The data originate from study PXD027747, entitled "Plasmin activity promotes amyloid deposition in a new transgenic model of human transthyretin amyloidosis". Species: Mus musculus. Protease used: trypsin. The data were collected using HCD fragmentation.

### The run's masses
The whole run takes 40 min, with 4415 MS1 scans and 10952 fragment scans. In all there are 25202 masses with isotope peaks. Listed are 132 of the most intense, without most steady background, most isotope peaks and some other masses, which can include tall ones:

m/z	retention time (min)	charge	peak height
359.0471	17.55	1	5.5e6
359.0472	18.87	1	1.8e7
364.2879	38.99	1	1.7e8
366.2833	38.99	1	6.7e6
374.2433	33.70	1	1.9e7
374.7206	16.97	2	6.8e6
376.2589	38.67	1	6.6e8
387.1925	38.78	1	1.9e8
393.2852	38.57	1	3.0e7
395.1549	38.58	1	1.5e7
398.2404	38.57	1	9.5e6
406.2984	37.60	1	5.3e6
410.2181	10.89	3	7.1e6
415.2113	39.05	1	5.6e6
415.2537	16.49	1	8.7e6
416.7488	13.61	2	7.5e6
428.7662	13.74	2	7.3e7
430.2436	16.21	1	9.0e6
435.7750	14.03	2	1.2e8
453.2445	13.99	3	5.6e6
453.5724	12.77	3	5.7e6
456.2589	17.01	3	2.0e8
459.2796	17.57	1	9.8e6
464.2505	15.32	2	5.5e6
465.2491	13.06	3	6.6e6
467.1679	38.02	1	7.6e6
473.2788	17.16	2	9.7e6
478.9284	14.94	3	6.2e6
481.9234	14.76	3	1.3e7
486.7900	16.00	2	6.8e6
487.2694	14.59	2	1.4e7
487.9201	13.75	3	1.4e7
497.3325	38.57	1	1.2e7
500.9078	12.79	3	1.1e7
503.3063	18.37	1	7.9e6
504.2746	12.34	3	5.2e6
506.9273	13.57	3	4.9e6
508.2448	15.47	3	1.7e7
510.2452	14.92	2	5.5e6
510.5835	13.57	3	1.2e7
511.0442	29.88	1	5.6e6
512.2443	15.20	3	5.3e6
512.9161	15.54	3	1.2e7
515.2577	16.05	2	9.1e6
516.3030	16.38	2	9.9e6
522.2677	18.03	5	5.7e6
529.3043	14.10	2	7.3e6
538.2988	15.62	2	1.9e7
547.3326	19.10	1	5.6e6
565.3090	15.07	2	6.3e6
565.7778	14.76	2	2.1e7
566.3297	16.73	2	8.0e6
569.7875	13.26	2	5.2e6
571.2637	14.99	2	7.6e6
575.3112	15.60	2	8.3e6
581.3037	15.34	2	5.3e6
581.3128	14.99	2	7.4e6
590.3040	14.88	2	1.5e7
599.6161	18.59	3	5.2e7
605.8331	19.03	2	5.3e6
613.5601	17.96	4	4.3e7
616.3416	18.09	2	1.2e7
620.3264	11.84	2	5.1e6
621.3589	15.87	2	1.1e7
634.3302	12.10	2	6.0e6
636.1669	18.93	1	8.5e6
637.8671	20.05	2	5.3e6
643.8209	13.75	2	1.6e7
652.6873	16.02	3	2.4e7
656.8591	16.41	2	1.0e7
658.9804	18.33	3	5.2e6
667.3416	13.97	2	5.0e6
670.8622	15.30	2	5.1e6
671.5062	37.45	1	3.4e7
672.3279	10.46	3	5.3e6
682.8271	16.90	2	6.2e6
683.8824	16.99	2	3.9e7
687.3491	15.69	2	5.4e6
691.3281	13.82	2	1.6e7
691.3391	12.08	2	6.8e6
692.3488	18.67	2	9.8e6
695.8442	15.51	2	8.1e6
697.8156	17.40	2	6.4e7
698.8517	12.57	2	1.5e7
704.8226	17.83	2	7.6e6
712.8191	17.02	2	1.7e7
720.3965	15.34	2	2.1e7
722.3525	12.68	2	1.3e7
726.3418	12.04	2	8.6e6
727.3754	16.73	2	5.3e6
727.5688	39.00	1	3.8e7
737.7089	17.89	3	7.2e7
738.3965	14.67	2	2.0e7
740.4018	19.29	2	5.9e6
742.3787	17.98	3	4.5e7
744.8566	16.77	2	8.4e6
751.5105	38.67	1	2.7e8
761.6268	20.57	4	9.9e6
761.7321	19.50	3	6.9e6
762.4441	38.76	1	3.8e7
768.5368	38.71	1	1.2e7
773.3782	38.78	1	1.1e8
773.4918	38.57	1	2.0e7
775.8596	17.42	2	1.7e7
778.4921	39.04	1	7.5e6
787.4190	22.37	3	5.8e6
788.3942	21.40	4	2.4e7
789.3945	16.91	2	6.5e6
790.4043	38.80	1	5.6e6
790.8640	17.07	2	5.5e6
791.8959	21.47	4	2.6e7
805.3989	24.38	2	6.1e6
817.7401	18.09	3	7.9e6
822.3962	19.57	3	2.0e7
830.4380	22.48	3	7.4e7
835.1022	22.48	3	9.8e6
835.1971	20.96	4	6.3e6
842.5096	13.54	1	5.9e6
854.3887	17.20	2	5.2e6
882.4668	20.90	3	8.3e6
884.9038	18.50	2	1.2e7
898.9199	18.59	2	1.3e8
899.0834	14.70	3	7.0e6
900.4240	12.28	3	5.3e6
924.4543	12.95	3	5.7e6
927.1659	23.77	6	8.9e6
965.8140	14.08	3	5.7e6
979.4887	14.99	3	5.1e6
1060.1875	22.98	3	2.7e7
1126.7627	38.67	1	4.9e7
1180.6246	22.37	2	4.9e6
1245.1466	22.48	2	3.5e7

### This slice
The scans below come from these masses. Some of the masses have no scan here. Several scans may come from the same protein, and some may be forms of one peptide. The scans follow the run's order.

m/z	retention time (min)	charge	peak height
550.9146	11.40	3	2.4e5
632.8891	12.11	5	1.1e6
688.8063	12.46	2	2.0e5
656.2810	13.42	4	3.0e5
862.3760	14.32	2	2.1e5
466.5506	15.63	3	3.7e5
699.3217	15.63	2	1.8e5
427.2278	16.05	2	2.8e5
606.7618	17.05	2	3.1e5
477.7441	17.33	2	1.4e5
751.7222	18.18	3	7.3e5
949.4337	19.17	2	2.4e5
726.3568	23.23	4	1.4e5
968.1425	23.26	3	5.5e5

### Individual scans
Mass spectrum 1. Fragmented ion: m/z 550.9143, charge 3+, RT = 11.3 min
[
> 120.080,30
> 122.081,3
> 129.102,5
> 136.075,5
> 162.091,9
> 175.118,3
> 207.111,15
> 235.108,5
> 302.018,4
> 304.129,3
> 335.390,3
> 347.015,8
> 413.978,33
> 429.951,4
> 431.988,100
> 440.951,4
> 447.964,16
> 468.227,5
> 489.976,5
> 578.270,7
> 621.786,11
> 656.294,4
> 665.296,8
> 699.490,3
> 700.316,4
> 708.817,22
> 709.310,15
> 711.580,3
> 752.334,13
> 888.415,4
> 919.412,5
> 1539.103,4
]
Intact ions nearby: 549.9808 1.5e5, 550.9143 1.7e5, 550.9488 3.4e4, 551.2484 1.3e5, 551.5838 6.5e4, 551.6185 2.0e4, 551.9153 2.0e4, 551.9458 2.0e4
Peak annotations: y1 (175.12), y10 2+ (468.23), y12 2+ (578.27), y13 2+ (621.79), y14 2+ (665.30), y15 2+ (708.82), y16 2+ (752.33), b2 (235.11), y14-H2O 2+ (656.29), b3-H2O (304.13), a2 (207.11), F immonium (120.08), Y immonium (136.08)
Match: FSSSSGYGGGSSRVCGR
P(correct): 0.90

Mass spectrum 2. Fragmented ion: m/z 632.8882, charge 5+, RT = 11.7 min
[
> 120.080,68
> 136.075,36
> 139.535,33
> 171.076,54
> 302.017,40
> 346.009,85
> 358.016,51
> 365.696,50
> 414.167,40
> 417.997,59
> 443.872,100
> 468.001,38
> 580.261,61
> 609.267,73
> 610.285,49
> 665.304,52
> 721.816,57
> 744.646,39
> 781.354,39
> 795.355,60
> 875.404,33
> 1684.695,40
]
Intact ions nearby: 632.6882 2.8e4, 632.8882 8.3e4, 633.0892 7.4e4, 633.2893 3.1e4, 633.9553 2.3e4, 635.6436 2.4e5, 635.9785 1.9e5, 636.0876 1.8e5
Peak annotations: -
Match: unidentified

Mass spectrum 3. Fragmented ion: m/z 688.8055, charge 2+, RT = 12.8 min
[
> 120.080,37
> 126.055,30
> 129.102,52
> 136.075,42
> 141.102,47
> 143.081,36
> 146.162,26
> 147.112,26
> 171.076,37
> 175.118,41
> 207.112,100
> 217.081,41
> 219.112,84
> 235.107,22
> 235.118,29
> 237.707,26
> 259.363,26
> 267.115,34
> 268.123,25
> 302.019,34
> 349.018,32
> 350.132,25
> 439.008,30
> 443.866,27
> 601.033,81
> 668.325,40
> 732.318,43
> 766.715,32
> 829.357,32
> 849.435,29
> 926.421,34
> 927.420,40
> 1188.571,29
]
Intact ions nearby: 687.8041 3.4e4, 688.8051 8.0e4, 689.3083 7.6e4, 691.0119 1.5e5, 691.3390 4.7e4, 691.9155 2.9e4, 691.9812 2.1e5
Peak annotations: y1 (147.11), y6 (732.32), y8 (926.42), b2 (235.11), b3 (350.13), y1-H2O (129.10), y6-CH4SO (668.33), a2 (207.11), F immonium (120.08), y8 iso1 (927.42)
Match: SFDTPPPPM(+15.99)DEK
P(correct): 0.85
Close rivals: something else, 0.15

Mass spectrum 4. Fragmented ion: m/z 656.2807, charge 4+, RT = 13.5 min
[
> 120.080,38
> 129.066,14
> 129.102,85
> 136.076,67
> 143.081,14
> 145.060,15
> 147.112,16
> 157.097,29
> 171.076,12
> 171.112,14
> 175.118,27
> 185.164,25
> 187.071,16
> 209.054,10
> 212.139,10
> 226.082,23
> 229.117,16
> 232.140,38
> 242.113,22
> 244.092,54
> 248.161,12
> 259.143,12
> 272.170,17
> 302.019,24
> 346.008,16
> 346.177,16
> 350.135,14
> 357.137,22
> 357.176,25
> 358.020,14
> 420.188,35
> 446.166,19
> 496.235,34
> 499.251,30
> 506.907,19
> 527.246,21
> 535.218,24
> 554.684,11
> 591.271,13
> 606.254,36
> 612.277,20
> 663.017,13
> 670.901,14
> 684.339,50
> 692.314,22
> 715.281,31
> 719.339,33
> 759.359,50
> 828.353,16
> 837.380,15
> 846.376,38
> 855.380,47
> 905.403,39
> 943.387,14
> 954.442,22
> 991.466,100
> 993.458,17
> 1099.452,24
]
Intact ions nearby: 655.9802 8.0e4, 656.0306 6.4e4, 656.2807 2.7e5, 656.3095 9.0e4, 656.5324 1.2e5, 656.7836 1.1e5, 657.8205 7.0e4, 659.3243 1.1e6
Peak annotations: y1 (175.12), y2 (232.14), y6 (692.31), y8 (846.38), b6 (612.28), b7 (715.28), b8 (828.35), b9 (943.39)
Match: RPDGEGCIDENECQTKPGICEN(+0.98)GR isolated at M+1
P(correct): 0.70
Close rivals: something else, 0.30

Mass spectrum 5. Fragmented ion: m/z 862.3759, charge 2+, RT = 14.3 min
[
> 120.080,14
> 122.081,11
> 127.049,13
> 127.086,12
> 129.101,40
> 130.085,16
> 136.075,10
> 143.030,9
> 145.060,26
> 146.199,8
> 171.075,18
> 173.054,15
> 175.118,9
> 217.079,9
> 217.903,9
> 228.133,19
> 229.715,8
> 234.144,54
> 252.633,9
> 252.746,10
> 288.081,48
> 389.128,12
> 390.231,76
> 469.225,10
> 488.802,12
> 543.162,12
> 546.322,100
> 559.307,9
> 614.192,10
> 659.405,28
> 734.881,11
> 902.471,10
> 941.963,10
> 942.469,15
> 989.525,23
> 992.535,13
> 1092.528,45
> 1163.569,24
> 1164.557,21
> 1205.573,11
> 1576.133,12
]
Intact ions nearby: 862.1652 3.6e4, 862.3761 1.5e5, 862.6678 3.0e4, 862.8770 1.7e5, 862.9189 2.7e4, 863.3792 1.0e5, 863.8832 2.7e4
Peak annotations: y2 (234.14), y4 (390.23), y6 (546.32), y7 (659.41), y10 (989.53), y11 (1092.53), y12 (1163.57), b2 (173.05), b3 (288.08), y1-H2O (129.10), y1-NH3 (130.09), b6-H2O (543.16), a2 (145.06), internal-DT (217.08), internal-N(+0.98)GDT (389.13)
Match: GDN(+0.98)GDTACSNEIGVGVSK
P(correct): 0.90

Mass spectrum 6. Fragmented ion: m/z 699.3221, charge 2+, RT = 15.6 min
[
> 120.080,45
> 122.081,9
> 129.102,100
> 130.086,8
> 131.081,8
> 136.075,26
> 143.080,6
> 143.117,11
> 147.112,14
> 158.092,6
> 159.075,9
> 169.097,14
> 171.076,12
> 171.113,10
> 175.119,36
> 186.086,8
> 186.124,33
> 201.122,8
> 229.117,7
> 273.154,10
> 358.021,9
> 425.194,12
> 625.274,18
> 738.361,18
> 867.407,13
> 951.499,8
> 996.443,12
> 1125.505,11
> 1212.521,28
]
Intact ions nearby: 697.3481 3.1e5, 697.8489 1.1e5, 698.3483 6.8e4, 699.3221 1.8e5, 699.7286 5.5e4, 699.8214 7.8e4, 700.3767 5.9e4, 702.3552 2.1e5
Peak annotations: y1 (175.12), y3 (425.19), y5 (625.27), y6 (738.36), y7 (867.41), y8 (996.44), y10 (1212.52), b2 (186.12), b3 (273.15), y1-NH3 (158.09), b2-NH3 (169.10), F immonium (120.08)
Match: GKSEEELAECFR
P(correct): 0.99

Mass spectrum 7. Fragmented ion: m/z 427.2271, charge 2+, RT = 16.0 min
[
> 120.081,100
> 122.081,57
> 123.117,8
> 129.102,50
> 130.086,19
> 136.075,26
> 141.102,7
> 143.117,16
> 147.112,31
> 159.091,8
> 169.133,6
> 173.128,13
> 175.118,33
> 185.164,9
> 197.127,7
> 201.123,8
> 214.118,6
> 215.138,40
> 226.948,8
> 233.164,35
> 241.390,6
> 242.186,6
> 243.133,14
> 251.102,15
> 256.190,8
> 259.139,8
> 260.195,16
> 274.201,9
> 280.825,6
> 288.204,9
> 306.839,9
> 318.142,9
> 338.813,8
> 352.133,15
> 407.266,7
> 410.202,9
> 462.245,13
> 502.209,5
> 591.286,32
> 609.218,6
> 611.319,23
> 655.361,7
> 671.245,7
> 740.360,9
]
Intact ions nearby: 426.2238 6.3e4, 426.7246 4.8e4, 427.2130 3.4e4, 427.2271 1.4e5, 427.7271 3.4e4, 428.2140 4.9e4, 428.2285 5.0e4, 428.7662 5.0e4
Peak annotations: y1 (147.11), y2 (260.20), y3 (407.27), y5 (611.32), y6 (740.36), b2 (243.13), y1-H2O (129.10), y1-NH3 (130.09), y2-H2O (242.19), a2 (215.14), internal-TCF (352.13), F immonium (120.08)
Match: LETCFLK
P(correct): 0.98

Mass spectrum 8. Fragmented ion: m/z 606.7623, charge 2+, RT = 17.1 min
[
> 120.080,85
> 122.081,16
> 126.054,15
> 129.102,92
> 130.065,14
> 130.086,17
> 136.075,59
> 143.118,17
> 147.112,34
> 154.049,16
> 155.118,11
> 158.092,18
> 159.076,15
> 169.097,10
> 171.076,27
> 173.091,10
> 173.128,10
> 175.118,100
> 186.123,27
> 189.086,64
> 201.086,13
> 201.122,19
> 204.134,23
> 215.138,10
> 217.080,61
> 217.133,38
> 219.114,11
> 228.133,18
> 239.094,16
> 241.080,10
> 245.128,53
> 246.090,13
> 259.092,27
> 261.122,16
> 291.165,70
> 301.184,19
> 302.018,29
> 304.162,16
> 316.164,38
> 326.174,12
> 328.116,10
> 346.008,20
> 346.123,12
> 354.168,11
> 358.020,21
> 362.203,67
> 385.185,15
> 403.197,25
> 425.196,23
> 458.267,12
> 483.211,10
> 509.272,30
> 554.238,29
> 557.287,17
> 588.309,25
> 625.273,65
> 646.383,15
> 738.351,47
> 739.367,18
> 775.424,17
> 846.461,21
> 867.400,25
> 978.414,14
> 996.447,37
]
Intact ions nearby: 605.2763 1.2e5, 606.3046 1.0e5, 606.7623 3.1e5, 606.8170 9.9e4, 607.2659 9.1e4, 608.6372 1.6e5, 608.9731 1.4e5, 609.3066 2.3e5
Relative to scan 6, the neutral mass is about 185.12 Da lighter. Recurring here: that scan's y1, y3, y5, y6, y7 and y8.
Peak annotations: y1 (175.12), y3 (425.20), y4 (554.24), y5 (625.27), y6 (738.35), y7 (867.40), y8 (996.45), b2 (217.08), b3 (346.12), y1-NH3 (158.09), b3-H2O (328.12), a2 (189.09), F immonium (120.08)
Match: SEEELAECFR
P(correct): 0.99

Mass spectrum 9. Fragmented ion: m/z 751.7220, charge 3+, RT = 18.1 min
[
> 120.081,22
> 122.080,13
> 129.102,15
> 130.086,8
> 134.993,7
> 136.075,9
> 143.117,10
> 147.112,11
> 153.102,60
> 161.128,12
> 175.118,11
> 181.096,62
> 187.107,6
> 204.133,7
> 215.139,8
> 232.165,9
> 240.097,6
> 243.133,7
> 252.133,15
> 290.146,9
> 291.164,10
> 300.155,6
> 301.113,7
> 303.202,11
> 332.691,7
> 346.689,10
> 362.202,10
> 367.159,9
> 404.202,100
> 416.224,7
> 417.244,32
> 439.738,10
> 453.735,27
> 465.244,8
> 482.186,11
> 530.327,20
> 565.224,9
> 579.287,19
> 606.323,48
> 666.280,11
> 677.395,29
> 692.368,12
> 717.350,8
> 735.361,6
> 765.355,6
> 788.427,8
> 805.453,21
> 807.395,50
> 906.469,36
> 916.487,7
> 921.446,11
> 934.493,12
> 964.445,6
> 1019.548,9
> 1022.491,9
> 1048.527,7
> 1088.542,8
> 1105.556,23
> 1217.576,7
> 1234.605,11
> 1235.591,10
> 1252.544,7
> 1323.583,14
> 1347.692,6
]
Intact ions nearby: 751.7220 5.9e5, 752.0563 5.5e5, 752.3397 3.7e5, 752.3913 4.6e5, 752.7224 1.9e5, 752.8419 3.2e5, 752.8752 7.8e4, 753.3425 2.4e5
Peak annotations: y1 (175.12), y5 (579.29), y5 2+ (290.15), y6 (692.37), y6 2+ (346.69), y8 (934.49), y8-H2O (916.49)
Match: DRNEPCHIIQILEIM(+15.99)SAVR
P(correct): 0.50
Close rivals: DRNEPCHIIQIELIM(+15.99)SAVR, 0.05; something else, 0.45
The order of two neighbouring residues is in doubt.

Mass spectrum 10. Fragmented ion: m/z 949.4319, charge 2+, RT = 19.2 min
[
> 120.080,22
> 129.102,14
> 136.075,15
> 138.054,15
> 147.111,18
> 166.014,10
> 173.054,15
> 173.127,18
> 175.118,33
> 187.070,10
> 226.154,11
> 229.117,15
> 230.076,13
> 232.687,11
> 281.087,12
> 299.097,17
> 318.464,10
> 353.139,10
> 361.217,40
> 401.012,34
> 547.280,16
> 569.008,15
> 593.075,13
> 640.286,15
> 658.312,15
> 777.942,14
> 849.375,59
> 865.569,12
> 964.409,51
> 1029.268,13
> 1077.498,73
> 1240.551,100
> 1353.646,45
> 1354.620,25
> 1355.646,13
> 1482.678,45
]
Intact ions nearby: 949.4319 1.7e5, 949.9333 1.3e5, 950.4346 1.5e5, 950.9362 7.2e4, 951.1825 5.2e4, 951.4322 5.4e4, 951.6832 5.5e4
Peak annotations: y1 (175.12), y3 (361.22), y5 (547.28), y8 (849.38), y9 (964.41), y10 (1077.50), y11 (1240.55), y12 (1353.65), y13 (1482.68), b2 (173.05), b3 (230.08), b4-H2O (299.10), b7-H2O (640.29), internal-AD (187.07), internal-VE (229.12), Y immonium (136.08)
Match: GDGSVELYLDCAQADSVR
P(correct): 0.99

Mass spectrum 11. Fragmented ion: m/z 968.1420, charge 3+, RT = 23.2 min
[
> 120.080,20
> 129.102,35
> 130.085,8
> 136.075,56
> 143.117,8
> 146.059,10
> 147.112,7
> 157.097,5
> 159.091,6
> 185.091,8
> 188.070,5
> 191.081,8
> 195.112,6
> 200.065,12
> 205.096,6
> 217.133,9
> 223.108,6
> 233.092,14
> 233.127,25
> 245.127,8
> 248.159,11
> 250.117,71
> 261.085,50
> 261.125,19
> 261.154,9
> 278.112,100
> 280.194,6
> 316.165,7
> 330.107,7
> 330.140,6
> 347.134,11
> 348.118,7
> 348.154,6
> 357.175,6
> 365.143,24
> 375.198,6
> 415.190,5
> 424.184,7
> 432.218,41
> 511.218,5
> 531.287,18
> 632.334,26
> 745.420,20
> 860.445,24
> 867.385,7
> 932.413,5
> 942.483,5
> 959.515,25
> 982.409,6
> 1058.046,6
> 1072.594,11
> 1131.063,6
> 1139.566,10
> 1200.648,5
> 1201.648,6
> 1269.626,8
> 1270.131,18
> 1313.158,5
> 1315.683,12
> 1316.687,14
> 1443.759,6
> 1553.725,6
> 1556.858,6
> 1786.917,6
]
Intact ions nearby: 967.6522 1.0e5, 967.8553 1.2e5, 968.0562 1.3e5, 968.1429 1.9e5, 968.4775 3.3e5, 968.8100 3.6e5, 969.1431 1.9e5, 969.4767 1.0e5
Peak annotations: y1 (147.11), y2 (261.15), y3 (375.20), y4 (432.22), y5 (531.29), y6 (632.33), y7 (745.42), y8 (860.45), y9 (959.52), y10 (1072.59), y11 (1200.65), y12 (1315.68), y13 (1443.76), y14 (1556.86), y16 (1786.92), y19 2+ (1058.05), y20 2+ (1139.57), y22 2+ (1269.63), y23 2+ (1313.16), b2 (278.11), b3 (365.14), y1-H2O (129.10), y1-NH3 (130.09), y4-NH3 (415.19), y9-NH3 (942.48), y20-NH3 2+ (1131.06), b2-NH3 (261.09), b3-H2O (347.13), b3-NH3 (348.12), a2 (250.12), internal-VG (157.10), internal-SP (185.09), internal-PY-CO (233.13), internal-PY (261.13), internal-YSP (348.15), internal-DQI (357.18), internal-PYY (424.18), internal-YSPY (511.22), Y immonium (136.08), y11 iso1 (1201.65), y22 2+ iso1 (1270.13), y12 iso1 (1316.69)
Match: NYSPYYNTIDDLKDQIVDLTVGNNK
P(correct): 0.99

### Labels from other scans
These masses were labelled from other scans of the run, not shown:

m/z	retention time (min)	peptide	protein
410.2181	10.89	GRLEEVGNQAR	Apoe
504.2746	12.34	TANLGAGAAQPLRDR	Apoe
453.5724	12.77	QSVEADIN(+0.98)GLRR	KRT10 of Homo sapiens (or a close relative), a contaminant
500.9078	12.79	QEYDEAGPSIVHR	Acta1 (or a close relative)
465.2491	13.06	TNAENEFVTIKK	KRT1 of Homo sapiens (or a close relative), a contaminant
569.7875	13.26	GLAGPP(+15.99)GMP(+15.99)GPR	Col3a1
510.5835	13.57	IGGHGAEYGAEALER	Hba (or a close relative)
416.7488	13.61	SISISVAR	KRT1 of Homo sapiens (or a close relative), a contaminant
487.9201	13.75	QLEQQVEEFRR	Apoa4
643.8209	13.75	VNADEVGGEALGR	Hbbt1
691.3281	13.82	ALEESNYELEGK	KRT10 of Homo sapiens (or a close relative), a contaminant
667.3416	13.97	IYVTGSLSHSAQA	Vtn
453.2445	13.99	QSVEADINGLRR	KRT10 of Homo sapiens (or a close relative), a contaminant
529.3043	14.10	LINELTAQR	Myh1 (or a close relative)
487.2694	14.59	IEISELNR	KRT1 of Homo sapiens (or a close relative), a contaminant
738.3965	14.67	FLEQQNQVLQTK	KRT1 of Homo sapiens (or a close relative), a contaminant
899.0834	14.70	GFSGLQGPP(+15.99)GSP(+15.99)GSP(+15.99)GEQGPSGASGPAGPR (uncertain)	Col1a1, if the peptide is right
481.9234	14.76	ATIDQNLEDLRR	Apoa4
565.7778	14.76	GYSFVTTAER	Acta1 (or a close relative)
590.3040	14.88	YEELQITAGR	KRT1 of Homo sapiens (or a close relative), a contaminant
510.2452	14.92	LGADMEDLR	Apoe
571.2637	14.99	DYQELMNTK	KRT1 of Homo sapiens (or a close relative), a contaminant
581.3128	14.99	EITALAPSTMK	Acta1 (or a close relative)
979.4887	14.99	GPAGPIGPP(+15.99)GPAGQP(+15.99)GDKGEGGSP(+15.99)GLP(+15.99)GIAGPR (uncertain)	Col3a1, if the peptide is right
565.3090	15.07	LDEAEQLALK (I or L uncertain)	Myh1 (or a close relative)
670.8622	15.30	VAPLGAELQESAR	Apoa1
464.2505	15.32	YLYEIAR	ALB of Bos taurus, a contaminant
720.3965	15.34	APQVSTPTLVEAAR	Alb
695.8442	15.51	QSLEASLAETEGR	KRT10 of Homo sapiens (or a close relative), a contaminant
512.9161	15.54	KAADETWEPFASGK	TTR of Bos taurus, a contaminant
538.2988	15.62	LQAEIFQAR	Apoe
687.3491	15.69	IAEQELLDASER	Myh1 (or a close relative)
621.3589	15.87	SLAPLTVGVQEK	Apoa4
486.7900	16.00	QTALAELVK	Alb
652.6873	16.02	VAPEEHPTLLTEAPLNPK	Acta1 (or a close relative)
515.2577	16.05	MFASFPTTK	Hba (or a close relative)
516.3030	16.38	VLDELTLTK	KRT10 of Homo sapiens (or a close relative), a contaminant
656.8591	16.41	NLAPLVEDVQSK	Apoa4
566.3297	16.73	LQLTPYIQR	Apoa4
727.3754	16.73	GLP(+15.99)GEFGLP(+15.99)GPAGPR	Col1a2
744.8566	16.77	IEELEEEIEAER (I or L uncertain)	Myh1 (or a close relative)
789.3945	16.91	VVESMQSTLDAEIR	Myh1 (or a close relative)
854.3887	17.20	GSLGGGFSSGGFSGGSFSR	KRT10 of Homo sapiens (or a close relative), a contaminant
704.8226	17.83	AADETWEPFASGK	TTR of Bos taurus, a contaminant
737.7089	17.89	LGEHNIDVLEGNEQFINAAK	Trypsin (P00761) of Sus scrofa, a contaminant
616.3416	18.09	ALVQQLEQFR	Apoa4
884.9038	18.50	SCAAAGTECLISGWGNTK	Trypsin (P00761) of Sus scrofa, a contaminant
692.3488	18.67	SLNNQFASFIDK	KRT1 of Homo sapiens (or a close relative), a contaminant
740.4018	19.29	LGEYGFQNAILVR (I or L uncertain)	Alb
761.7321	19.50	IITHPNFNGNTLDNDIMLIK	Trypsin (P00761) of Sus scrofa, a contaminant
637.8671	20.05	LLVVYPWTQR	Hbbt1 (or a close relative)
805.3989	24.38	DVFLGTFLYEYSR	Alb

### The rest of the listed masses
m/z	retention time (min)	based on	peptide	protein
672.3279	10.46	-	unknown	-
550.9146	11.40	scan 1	FSSSSGYGGGSSRVCGR	KRT9 of Homo sapiens (or a close relative), a contaminant
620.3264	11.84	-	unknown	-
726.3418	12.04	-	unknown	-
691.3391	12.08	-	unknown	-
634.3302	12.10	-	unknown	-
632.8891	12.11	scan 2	unknown	-
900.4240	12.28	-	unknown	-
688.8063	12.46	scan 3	SFDTPPPPM(+15.99)DEK	Pgam2
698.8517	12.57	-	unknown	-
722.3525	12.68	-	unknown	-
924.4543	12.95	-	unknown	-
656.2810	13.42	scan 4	RPDGEGCIDENECQTKPGICEN(+0.98)GR isolated at M+1 (uncertain)	Fbn1, if the peptide is right
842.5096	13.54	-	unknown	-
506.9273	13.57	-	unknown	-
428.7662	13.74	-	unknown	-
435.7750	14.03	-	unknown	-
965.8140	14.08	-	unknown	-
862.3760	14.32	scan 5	GDN(+0.98)GDTACSNEIGVGVSK	Fbn1
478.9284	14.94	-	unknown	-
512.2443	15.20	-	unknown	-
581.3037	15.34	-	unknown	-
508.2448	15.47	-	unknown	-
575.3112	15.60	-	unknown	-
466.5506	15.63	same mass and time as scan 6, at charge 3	GKSEEELAECFR	Tnnc2
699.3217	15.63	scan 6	GKSEEELAECFR	Tnnc2
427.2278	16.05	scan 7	LETCFLK	Fbn1
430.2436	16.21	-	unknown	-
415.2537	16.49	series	likely a PEG-type polymer or detergent, in a series 44.026 Da apart in neutral mass	-
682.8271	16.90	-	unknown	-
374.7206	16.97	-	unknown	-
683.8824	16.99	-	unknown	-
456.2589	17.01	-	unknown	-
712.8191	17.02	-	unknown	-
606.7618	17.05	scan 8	SEEELAECFR	Tnnc2
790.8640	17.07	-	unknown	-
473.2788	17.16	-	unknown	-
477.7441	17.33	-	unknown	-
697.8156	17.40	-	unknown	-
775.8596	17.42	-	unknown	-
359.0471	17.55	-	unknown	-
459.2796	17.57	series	likely a PEG-type polymer or detergent, in a series 44.026 Da apart in neutral mass	-
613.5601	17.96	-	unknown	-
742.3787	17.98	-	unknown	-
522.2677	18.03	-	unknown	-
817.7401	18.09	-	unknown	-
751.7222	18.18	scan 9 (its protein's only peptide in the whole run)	DRNEPCHIIQILEIM(+15.99)SAVR (uncertain)	Tatdn1, if the peptide is right (rests on one peptide)
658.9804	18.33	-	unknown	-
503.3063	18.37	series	likely a PEG-type polymer or detergent, in a series 44.026 Da apart in neutral mass	-
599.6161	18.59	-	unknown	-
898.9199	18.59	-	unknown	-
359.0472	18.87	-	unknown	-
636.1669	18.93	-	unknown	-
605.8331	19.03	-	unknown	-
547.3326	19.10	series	likely a PEG-type polymer or detergent, in a series 44.026 Da apart in neutral mass	-
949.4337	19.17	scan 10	GDGSVELYLDCAQADSVR	Thbs4
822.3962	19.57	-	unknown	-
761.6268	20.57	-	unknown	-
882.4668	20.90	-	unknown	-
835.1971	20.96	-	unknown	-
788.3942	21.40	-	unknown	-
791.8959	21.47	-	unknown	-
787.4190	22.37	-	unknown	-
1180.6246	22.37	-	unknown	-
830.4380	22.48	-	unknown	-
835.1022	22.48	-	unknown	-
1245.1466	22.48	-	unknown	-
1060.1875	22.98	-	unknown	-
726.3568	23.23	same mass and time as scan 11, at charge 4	NYSPYYNTIDDLKDQIVDLTVGNNK	KRT9 of Homo sapiens (or a close relative), a contaminant
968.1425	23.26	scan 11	NYSPYYNTIDDLKDQIVDLTVGNNK	KRT9 of Homo sapiens (or a close relative), a contaminant
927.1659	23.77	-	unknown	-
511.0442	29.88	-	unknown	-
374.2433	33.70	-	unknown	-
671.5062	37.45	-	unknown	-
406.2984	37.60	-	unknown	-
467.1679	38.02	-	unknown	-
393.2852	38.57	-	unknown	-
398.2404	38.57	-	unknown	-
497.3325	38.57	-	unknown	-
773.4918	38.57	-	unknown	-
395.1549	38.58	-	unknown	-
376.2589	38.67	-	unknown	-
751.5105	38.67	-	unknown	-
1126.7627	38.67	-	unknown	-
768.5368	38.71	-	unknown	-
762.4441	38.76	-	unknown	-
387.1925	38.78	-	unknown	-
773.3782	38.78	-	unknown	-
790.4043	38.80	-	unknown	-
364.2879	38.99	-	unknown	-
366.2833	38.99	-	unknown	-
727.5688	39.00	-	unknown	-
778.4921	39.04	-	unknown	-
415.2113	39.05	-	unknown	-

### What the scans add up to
- Scans 1 and 11: 2 peptides of Keratin, type I cytoskeletal 9 (KRT9, P35527, Homo sapiens), a common contaminant. These scans cover residues 47-63 and 200-224 of its 623 residues.
- Scans 5 and 7: 2 peptides of Fibrillin-1 (Fbn1, Q61554). These scans cover residues 957-963 and 1544-1561 of its 2873 residues. Scan 4 may belong here too.
- Scans 6 and 8: 2 peptides of Troponin C, skeletal muscle (Tnnc2, P20801). These scans cover residues 90-101 of its 160 residues.